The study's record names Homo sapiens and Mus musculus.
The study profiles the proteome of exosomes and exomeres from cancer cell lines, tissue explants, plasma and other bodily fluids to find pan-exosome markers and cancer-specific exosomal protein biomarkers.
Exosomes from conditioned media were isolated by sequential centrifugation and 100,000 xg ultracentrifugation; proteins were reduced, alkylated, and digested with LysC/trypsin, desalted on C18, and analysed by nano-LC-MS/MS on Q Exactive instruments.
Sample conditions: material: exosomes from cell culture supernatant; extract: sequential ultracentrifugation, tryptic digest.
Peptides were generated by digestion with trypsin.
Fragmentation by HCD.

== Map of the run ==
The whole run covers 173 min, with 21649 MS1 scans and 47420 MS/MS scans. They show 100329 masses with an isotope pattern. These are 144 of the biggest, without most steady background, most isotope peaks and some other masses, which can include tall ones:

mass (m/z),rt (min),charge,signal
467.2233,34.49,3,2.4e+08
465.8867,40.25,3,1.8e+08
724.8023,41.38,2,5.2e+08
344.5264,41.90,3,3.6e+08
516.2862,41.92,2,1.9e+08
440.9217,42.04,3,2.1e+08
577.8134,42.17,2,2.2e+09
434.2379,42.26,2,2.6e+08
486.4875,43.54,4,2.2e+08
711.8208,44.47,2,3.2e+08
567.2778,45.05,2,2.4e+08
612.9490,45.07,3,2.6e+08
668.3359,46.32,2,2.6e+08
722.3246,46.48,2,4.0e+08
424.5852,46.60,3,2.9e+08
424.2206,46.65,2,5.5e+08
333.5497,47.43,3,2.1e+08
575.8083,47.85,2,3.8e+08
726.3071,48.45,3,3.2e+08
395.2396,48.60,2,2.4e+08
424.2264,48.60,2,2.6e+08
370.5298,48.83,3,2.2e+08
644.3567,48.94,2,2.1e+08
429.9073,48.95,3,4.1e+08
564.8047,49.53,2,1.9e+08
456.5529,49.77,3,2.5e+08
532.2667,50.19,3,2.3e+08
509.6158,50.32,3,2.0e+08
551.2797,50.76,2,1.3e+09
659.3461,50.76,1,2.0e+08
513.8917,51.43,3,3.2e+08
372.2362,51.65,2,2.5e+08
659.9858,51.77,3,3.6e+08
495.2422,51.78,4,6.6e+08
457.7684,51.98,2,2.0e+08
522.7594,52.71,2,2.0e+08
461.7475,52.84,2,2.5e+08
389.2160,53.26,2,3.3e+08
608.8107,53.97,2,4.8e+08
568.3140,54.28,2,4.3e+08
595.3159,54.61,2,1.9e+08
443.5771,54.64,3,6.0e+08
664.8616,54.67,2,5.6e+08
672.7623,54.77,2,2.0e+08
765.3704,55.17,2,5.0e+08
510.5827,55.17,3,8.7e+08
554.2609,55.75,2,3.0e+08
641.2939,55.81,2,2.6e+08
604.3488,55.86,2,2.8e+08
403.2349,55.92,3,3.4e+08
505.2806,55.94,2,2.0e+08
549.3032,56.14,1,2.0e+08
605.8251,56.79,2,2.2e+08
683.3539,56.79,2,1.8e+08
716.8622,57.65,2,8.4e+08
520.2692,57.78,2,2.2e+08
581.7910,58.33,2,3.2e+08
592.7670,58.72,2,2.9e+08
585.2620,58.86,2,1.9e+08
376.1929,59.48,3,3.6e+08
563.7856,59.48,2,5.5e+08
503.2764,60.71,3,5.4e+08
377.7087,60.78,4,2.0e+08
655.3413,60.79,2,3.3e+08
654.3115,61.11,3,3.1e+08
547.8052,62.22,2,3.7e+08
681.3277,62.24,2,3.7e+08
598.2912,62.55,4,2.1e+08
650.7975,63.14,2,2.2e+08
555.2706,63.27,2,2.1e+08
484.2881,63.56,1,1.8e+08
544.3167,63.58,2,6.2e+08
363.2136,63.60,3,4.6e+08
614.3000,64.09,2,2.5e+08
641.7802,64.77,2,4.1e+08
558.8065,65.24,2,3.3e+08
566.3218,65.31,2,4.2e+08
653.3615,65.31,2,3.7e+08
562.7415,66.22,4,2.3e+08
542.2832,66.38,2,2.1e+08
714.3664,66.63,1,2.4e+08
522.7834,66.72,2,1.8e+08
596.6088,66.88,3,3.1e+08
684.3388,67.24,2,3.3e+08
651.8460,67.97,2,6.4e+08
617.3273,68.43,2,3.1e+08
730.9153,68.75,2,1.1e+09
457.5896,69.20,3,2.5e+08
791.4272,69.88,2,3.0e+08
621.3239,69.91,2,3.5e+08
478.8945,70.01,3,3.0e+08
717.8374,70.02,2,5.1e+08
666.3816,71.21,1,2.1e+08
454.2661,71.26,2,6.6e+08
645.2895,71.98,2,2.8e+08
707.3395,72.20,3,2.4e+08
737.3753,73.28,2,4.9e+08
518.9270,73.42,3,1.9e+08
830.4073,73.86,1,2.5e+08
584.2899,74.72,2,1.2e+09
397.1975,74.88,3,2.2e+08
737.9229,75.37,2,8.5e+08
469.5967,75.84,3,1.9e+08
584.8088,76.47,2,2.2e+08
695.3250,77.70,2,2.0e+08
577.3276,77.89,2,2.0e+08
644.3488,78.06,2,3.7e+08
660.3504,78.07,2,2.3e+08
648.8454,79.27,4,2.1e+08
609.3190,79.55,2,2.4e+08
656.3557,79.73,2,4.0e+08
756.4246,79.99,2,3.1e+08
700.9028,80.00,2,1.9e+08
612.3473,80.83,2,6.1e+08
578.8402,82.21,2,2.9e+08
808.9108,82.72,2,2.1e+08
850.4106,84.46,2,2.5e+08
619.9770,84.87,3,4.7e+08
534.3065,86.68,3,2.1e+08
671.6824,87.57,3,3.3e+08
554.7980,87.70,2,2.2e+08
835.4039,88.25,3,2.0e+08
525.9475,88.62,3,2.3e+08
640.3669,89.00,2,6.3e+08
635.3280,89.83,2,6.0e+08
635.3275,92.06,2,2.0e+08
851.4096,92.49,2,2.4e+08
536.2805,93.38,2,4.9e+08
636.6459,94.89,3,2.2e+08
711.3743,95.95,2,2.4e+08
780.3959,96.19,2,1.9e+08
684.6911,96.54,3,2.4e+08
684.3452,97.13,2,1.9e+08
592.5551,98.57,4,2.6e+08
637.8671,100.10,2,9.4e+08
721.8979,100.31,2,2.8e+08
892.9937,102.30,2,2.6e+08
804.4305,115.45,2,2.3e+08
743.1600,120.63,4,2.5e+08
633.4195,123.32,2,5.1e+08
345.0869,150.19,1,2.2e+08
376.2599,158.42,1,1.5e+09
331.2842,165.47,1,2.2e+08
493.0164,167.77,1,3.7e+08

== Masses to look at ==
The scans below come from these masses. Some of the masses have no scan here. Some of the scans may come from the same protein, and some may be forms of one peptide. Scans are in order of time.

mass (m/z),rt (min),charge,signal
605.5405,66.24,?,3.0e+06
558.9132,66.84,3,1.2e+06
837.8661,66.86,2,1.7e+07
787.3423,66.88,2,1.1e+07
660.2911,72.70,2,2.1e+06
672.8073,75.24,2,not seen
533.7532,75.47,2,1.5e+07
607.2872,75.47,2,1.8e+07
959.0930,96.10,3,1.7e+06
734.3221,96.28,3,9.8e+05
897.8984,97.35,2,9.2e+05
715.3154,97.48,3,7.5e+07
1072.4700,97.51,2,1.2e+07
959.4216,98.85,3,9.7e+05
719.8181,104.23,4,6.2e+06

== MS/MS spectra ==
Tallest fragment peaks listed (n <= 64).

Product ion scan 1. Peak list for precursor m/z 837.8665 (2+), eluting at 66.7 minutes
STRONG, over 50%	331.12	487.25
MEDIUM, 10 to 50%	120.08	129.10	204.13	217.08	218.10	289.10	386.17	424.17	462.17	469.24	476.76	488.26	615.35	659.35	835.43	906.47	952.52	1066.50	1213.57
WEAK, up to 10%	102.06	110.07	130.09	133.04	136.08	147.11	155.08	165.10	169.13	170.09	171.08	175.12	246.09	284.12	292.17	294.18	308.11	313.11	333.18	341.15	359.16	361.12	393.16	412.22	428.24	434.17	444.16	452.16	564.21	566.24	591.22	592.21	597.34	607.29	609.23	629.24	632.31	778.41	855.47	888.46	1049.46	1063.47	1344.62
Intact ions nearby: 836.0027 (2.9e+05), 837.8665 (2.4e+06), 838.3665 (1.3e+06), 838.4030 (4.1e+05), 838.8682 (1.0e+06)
Best match: TDNMFC(cam)AGYKPGEGK
P(correct): 99%
From: Prothrombin (F2, P00735, Bos taurus), a common contaminant
Interpreted peaks:
147.11 y1+
204.13 y2+
333.18 y3+
487.25 y5+
615.35 y6+
778.41 y7+
835.43 y8+
906.47 y9+
1066.50 y10+
1213.57 y11+
607.29 y11++
217.08 b2+
331.12 b3+
462.17 b4+
129.10 y1-H2O+
130.09 y1-NH3+
469.24 y5-H2O+
597.34 y6-H2O+
888.46 y9-H2O+
1049.46 y10-NH3+
313.11 b3-H2O+
444.16 b4-H2O+
591.22 b5-H2O+
592.21 b5-NH3+
434.17 a4+
155.08 int PG
218.10 int NM-CO
246.09 int NM
284.12 int PGE
289.10 int C(cam)AG
292.17 int YK
308.11 int FC(cam)
341.15 int PGEG
361.12 int DNM
393.16 int NMF
412.22 int KPGE
452.16 int C(cam)AGY
102.06 immonium E
120.08 immonium F
133.04 immonium C(cam)
136.08 immonium Y

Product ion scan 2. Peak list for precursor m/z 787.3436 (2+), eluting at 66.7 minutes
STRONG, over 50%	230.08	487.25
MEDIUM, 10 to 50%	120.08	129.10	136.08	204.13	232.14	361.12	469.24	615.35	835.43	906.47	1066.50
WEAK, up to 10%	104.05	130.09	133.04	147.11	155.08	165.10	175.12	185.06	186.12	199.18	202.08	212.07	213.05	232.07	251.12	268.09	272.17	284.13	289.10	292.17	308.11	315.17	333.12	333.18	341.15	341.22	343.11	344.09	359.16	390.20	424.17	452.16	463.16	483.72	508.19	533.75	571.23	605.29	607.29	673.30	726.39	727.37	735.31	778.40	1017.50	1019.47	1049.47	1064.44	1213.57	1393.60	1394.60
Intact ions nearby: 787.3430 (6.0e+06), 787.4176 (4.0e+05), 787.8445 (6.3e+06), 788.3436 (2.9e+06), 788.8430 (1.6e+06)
Against scan 1, this peptide measures about 101.05 Da lighter. The two peak together, so the shorter may have broken off the longer in the ion source. Shared peaks include scan 1's y3+, y5+, y6+, y8+, y9+, y10+, y11+ and y11++. Shifted by that mass: scan 1's b3+ to 230.08 (b2+ here), b4+ to 361.12 (b3+ here).
Best match: DNMFC(cam)AGYKPGEGK
P(correct): 99%
From: Prothrombin (F2, P00735, Bos taurus), a common contaminant
Interpreted peaks:
147.11 y1+
204.13 y2+
333.18 y3+
390.20 y4+
487.25 y5+
615.35 y6+
835.43 y8+
906.47 y9+
1066.50 y10+
533.75 y10++
1213.57 y11+
607.29 y11++
230.08 b2+
361.12 b3+
508.19 b4+
129.10 y1-H2O+
130.09 y1-NH3+
186.12 y2-H2O+
315.17 y3-H2O+
469.24 y5-H2O+
1049.47 y10-NH3+
212.07 b2-H2O+
213.05 b2-NH3+
343.11 b3-H2O+
344.09 b3-NH3+
202.08 a2+
333.12 a3+
155.08 int PG
232.07 int C(cam)A
284.13 int PGE
289.10 int C(cam)AG
292.17 int YK
308.11 int FC(cam)
341.15 int PGEG
452.16 int C(cam)AGY
104.05 immonium M
120.08 immonium F
133.04 immonium C(cam)
136.08 immonium Y

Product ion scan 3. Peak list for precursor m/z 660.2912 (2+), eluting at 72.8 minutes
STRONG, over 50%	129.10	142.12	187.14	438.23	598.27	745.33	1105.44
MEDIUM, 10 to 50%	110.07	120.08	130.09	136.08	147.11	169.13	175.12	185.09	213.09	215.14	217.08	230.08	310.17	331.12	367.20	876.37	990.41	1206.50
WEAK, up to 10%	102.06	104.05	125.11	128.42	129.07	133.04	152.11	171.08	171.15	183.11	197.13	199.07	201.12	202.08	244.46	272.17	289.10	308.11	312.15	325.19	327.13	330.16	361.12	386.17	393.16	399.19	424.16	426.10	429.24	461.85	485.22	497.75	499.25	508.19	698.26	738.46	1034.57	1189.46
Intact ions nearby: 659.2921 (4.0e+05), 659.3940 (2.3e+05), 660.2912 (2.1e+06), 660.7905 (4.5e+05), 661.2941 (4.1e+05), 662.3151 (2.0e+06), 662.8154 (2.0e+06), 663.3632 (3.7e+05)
Best match: ITDNMFC(cam)AGYK
P(correct): 99%
From: Prothrombin (F2, P00735, Bos taurus), a common contaminant
Interpreted peaks:
147.11 y1+
310.17 y2+
367.20 y3+
438.23 y4+
598.27 y5+
745.33 y6+
876.37 y7+
990.41 y8+
1105.44 y9+
1206.50 y10+
215.14 b2+
330.16 b3+
129.10 y1-H2O+
130.09 y1-NH3+
1189.46 y10-NH3+
197.13 b2-H2O+
312.15 b3-H2O+
187.14 a2+
129.07 int AG
199.07 int TD-H2O
202.08 int DN-CO
217.08 int TD
230.08 int DN
289.10 int C(cam)AG
308.11 int FC(cam)
331.12 int TDN
361.12 int DNM
393.16 int NMF
508.19 int DNMF
104.05 immonium M
120.08 immonium F
133.04 immonium C(cam)
136.08 immonium Y

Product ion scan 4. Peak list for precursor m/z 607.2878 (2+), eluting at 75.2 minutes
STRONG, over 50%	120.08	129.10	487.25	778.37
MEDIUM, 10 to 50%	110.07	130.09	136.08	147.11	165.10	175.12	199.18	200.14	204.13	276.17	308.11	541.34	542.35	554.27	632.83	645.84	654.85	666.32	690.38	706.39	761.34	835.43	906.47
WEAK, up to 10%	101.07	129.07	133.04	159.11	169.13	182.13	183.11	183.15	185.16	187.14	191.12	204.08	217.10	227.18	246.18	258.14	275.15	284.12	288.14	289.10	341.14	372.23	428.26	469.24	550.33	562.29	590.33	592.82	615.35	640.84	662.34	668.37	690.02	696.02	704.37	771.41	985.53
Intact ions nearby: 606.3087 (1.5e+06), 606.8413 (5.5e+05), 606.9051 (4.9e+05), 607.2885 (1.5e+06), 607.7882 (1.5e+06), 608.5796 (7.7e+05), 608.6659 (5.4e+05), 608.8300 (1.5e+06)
Relative to scan 2, this peptide measures about 360.11 Da lighter. The peaks in common include that scan's y1+, y2+, y5+, y6+, y8+ and y9+.
Best match: FC(cam)AGYKPGEGK
P(correct): 99%
From: Prothrombin (F2, P00735, Bos taurus), a common contaminant
Interpreted peaks:
147.11 y1+
204.13 y2+
487.25 y5+
615.35 y6+
835.43 y8+
906.47 y9+
308.11 b2+
129.10 y1-H2O+
130.09 y1-NH3+
469.24 y5-H2O+
284.12 int PGE
289.10 int C(cam)AG
341.14 int PGEG
120.08 immonium F
133.04 immonium C(cam)
136.08 immonium Y

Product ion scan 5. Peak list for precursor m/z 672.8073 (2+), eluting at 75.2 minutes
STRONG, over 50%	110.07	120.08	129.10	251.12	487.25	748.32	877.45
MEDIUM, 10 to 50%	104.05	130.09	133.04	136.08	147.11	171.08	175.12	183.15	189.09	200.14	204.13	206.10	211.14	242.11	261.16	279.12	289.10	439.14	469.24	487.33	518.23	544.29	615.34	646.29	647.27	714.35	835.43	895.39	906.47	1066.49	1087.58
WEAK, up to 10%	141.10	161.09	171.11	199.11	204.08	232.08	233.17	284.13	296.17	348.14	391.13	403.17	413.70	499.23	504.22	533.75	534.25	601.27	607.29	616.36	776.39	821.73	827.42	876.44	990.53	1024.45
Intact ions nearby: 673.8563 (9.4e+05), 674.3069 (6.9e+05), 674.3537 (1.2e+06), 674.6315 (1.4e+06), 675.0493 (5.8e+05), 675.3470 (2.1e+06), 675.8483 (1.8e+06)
Against scan 4, the neutral mass is about 131.04 Da heavier. The peaks in common include that scan's y1+, y2+, y5+, y6+, y8+ and y9+. Moved by the same mass: that scan's b2+ to 439.14 (b3+ here).
Best match: MFC(cam)AGYKPGEGK
P(correct): 99%
From: Prothrombin (F2, P00735, Bos taurus), a common contaminant
Interpreted peaks:
147.11 y1+
204.13 y2+
487.25 y5+
615.34 y6+
835.43 y8+
906.47 y9+
1066.49 y10+
533.75 y10++
607.29 y11++
279.12 b2+
439.14 b3+
129.10 y1-H2O+
130.09 y1-NH3+
469.24 y5-H2O+
251.12 a2+
284.13 int PGE
289.10 int C(cam)AG
104.05 immonium M
120.08 immonium F
133.04 immonium C(cam)
136.08 immonium Y
534.25 y10++ M+1

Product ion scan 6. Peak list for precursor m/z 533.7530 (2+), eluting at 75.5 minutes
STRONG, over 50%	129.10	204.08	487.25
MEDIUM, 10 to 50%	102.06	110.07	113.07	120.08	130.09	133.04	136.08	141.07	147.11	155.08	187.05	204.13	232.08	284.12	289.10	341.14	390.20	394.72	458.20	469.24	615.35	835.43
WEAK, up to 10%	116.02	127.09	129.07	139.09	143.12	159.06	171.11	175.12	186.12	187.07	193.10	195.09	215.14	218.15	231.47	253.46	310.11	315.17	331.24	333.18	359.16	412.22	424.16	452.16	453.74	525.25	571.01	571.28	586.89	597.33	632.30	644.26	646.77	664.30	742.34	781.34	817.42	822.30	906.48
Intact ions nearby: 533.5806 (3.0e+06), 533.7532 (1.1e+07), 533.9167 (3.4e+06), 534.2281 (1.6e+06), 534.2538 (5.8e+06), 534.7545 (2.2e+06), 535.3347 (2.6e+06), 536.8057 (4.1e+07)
Relative to scan 4, this peptide measures about 147.07 Da lighter. The two peak together, so the shorter may have broken off the longer in the ion source. Recurring here: that scan's y1+, y2+, y5+, y6+, y8+ and y9+.
Best match: C(cam)AGYKPGEGK
P(correct): 99%
From: Prothrombin (F2, P00735, Bos taurus), a common contaminant
Interpreted peaks:
147.11 y1+
204.13 y2+
333.18 y3+
390.20 y4+
487.25 y5+
615.35 y6+
835.43 y8+
906.48 y9+
453.74 y9++
232.08 b2+
289.10 b3+
452.16 b4+
129.10 y1-H2O+
130.09 y1-NH3+
186.12 y2-H2O+
315.17 y3-H2O+
469.24 y5-H2O+
597.33 y6-H2O+
817.42 y8-H2O+
359.16 b7-NH3++
133.04 a1+
204.08 a2+
424.16 a4+
127.09 int PG-CO
129.07 int AG
155.08 int PG
187.07 int GE
284.12 int PGE
341.14 int PGEG
412.22 int KPGE
102.06 immonium E
136.08 immonium Y

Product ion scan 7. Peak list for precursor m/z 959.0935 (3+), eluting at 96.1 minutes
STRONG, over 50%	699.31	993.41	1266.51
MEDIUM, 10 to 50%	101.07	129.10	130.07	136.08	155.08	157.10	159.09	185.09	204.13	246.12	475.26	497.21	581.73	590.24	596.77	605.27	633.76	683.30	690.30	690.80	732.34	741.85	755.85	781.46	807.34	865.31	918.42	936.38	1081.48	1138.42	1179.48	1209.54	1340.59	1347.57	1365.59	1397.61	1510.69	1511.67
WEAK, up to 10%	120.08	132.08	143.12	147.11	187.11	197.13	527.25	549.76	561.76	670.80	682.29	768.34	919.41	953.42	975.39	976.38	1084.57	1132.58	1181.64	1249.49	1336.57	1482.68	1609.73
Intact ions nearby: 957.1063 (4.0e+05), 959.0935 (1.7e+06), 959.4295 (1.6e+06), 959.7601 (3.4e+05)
Best match: SPYNNRWYQMGIVSWGEGC(cam)DRDGK
P(correct): 99%
From: Prothrombin (F2, P00735, Bos taurus), a common contaminant
Interpreted peaks:
147.11 y1+
204.13 y2+
475.26 y4+
807.34 y7+
936.38 y8+
993.41 y9+
497.21 y9++
1179.48 y10+
590.24 y10++
1266.51 y11+
633.76 y11++
1365.59 y12+
683.30 y12++
768.34 y14++
185.09 b2+
732.34 b6+
918.42 b7+
1081.48 b8+
1209.54 b9+
605.27 b9++
1340.59 b10+
670.80 b10++
1397.61 b11+
699.31 b11++
1510.69 b12+
755.85 b12++
1336.57 b22++
129.10 y1-H2O+
187.11 y2-NH3+
975.39 y9-H2O+
976.38 y9-NH3+
581.73 y10-NH3++
1249.49 y11-NH3+
1347.57 y12-H2O+
596.77 b9-NH3++
690.30 b11-H2O++
690.80 b11-NH3++
157.10 a2+
953.42 parent-NH3+++
101.07 immonium Q
136.08 immonium Y
159.09 immonium W

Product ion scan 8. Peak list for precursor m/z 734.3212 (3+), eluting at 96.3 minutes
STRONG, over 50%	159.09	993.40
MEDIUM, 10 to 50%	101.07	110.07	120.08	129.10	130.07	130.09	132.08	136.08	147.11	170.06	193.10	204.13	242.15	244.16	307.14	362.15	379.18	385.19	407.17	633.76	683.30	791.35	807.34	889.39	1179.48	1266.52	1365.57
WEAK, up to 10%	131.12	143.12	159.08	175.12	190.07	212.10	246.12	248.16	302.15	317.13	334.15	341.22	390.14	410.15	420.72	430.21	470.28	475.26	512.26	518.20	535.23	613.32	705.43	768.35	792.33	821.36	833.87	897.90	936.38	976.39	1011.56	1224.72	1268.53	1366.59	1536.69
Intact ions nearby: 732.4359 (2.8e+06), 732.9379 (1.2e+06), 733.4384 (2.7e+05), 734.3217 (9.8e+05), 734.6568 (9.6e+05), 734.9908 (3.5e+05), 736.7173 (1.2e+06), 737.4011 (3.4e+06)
Best match: (cam)-WYQMGIVSWGEGC(cam)DRDGK
P(correct): 40%
From: Prothrombin (F2, P00735, Bos taurus), a common contaminant, if the peptide is right
Interpreted peaks:
147.11 y1+
204.13 y2+
475.26 y4+
807.34 y7+
936.38 y8+
993.40 y9+
1179.48 y10+
1266.52 y11+
633.76 y11++
1365.57 y12+
683.30 y12++
768.35 y14++
833.87 y15++
897.90 y16++
407.17 b2+
535.23 b3+
129.10 y1-H2O+
130.09 y1-NH3+
976.39 y9-NH3+
889.39 y16-NH3++
518.20 b3-NH3+
379.18 a2+
302.15 int MGI
317.13 int QMG
430.21 int QMGI
101.07 immonium Q
136.08 immonium Y
159.09 immonium W

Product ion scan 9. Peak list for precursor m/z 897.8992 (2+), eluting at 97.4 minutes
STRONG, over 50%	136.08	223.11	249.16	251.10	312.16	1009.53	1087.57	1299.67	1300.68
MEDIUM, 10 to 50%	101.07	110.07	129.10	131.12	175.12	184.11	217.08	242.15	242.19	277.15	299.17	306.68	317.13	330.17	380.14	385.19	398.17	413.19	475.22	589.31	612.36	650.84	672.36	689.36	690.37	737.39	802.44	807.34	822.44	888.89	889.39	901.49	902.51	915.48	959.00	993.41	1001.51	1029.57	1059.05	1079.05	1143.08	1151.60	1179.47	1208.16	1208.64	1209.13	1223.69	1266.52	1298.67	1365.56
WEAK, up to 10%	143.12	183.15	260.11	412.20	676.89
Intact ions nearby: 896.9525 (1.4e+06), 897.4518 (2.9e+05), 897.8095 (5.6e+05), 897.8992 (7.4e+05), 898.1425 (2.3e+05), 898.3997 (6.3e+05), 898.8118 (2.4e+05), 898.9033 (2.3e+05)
Relative to scan 7, this peptide measures about 1080.47 Da lighter. Shared peaks include scan 7's y7+, y9+, y10+, y11+ and y12+. Moved by the same mass: scan 7's b11+ to 317.13 (b3+ here).
Best match: QMGIVSWGEGC(cam)DRDGK
P(correct): 90%
From: Prothrombin (F2, P00735, Bos taurus), a common contaminant
Interpreted peaks:
807.34 y7+
993.41 y9+
1179.47 y10+
1266.52 y11+
1365.56 y12+
260.11 b2+
317.13 b3+
129.10 y1-H2O+
412.20 b4-H2O+
413.19 b4-NH3+
101.07 a1+
888.89 parent-H2O++
889.39 parent-NH3++

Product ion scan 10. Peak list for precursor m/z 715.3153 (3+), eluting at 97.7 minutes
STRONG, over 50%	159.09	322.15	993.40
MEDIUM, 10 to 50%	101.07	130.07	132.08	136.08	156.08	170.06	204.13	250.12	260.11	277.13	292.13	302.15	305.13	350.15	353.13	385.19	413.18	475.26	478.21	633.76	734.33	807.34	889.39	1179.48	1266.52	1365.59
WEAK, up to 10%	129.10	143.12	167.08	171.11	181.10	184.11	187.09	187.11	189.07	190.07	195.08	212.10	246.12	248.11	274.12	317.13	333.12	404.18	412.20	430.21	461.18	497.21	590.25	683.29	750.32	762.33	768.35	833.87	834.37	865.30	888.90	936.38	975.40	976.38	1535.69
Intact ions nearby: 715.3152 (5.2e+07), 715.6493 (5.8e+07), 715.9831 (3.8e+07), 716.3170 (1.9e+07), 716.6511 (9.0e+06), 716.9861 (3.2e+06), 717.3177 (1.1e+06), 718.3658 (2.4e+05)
Against scan 9, the neutral mass is about 349.14 Da heavier. Shared peaks include scan 9's y7+, y9+, y10+, y11+ and y12+.
Best match: WYQMGIVSWGEGC(cam)DRDGK
P(correct): 99%
From: Prothrombin (F2, P00735, Bos taurus), a common contaminant
Interpreted peaks:
204.13 y2+
475.26 y4+
750.32 y6+
807.34 y7+
404.18 y7++
936.38 y8+
993.40 y9+
497.21 y9++
1179.48 y10+
590.25 y10++
1266.52 y11+
633.76 y11++
1365.59 y12+
683.29 y12++
1535.69 y14+
768.35 y14++
833.87 y15++
350.15 b2+
478.21 b3+
129.10 y1-H2O+
187.11 y2-NH3+
975.40 y9-H2O+
976.38 y9-NH3+
888.90 y16-H2O++
889.39 y16-NH3++
461.18 b3-NH3+
762.33 b6-NH3+
322.15 a2+
143.12 int GI-CO
171.11 int GI
189.07 int MG
246.12 int SW-CO
260.11 int QM
274.12 int SW
292.13 int YQ
302.15 int MGI
317.13 int QMG
430.21 int QMGI
101.07 immonium Q
136.08 immonium Y
159.09 immonium W
834.37 y15++ M+1

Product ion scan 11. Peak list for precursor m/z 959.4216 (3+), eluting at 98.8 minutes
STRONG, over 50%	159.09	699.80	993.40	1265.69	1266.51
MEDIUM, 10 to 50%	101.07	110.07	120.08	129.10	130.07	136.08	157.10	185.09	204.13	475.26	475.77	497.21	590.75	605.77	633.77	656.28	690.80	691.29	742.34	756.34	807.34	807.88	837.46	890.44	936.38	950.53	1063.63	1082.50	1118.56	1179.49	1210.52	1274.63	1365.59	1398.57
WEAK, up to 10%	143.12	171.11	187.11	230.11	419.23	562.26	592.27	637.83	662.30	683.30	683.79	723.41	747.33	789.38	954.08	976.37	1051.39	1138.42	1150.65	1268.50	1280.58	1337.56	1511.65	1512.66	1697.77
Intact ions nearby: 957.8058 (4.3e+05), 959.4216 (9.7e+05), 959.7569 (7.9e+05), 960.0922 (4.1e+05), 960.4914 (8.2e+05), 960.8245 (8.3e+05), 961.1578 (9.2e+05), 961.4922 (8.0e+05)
Best match: SPYNN(deam)RWYQMGIVSWGEGC(cam)DRDGK
P(correct): 40%
Runners-up: SPYN(deam)NRWYQMGIVSWGEGC(cam)DRDGK 30%; SPYNNRWYQ(deam)MGIVSWGEGC(cam)DRDGK 15%
Localization is not certain.
From: Prothrombin (F2, P00735, Bos taurus), a common contaminant
Interpreted peaks under the best match:
204.13 y2+
475.26 y4+
807.34 y7+
936.38 y8+
993.40 y9+
497.21 y9++
1179.49 y10+
1266.51 y11+
633.77 y11++
1365.59 y12+
683.30 y12++
185.09 b2+
1210.52 b9+
605.77 b9++
1398.57 b11+
699.80 b11++
1511.65 b12+
756.34 b12++
1697.77 b14+
129.10 y1-H2O+
187.11 y2-NH3+
976.37 y9-NH3+
690.80 b11-H2O++
691.29 b11-NH3++
747.33 b12-H2O++
157.10 a2+
143.12 int GI-CO
171.11 int GI
101.07 immonium Q
136.08 immonium Y
159.09 immonium W
1512.66 b12+ M+1

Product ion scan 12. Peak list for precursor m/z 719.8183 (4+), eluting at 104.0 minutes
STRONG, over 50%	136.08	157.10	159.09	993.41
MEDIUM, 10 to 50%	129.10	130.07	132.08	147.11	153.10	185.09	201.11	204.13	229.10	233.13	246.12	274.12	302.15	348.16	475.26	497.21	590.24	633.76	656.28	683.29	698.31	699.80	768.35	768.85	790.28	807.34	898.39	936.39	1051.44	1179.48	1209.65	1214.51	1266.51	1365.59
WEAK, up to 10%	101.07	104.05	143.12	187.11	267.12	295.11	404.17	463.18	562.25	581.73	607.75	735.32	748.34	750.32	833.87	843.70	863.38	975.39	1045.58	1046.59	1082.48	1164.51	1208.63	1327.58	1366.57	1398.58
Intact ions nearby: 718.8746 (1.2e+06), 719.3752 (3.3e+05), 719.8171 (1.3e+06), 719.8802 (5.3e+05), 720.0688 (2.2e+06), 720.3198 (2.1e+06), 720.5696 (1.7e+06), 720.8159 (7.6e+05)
Compared with scan 7, the neutral mass is about 0.99 Da heavier. The peaks in common include scan 7's y9++, y10+, y10++, y11+, y11++, y12+, y12++ and y14++. Moved by the same mass, divided by the ion's charge: scan 7's b8+ to 1082.48, b11+ to 1398.58, b11++ to 699.80.
Best match: SPYN(deam)NRWYQMGIVSWGEGC(cam)DRDGK
P(correct): 60%
Runners-up: SPYNN(deam)RWYQMGIVSWGEGC(cam)DRDGK 20%; SPYNNRWYQ(deam)MGIVSWGEGC(cam)DRDGK 15%
Localization is not certain.
From: Prothrombin (F2, P00735, Bos taurus), a common contaminant
Interpreted peaks under the best match:
147.11 y1+
204.13 y2+
475.26 y4+
159.09 y4+++
750.32 y6+
807.34 y7+
404.17 y7++
936.39 y8+
993.41 y9+
497.21 y9++
1179.48 y10+
590.24 y10++
1266.51 y11+
633.76 y11++
1365.59 y12+
683.29 y12++
768.35 y14++
833.87 y15++
843.70 y21+++
185.09 b2+
348.16 b3+
463.18 b4+
1082.48 b8+
1398.58 b11+
699.80 b11++
129.10 y1-H2O+
187.11 y2-NH3+
975.39 y9-H2O+
581.73 y10-NH3++
157.10 a2+
246.12 int SW-CO
274.12 int SW
302.15 int MGI
101.07 immonium Q
104.05 immonium M
136.08 immonium Y
768.85 y14++ M+1

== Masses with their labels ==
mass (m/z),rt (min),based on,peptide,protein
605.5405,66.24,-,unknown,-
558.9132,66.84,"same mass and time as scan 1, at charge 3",TDNMFC(cam)AGYKPGEGK,"F2 of Bos taurus, a contaminant"
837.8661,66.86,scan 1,TDNMFC(cam)AGYKPGEGK,"F2 of Bos taurus, a contaminant"
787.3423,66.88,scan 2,DNMFC(cam)AGYKPGEGK,"F2 of Bos taurus, a contaminant"
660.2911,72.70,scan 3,ITDNMFC(cam)AGYK,"F2 of Bos taurus, a contaminant"
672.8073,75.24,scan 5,MFC(cam)AGYKPGEGK,"F2 of Bos taurus, a contaminant"
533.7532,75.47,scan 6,C(cam)AGYKPGEGK,"F2 of Bos taurus, a contaminant"
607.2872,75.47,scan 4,FC(cam)AGYKPGEGK,"F2 of Bos taurus, a contaminant"
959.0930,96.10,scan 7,SPYNNRWYQMGIVSWGEGC(cam)DRDGK,"F2 of Bos taurus, a contaminant"
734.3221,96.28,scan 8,(cam)-WYQMGIVSWGEGC(cam)DRDGK (only a guess),"F2 of Bos taurus, a contaminant, if the peptide is right"
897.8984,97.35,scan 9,QMGIVSWGEGC(cam)DRDGK,"F2 of Bos taurus, a contaminant"
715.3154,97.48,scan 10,WYQMGIVSWGEGC(cam)DRDGK,"F2 of Bos taurus, a contaminant"
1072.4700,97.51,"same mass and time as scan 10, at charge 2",WYQMGIVSWGEGC(cam)DRDGK,"F2 of Bos taurus, a contaminant"
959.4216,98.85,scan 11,SPYNN(deam)RWYQMGIVSWGEGC(cam)DRDGK (site uncertain),"F2 of Bos taurus, a contaminant"
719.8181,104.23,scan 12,SPYN(deam)NRWYQMGIVSWGEGC(cam)DRDGK (site uncertain),"F2 of Bos taurus, a contaminant"

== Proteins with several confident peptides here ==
- Scans 1, 2, 3, 4, 5, 6, 7, 9, 10, 11 and 12: 9 peptides of Prothrombin (F2, P00735, Bos taurus), a common contaminant. These scans cover residues 547-562 and 579-602 of its 625 residues. Scan 8 may belong here too.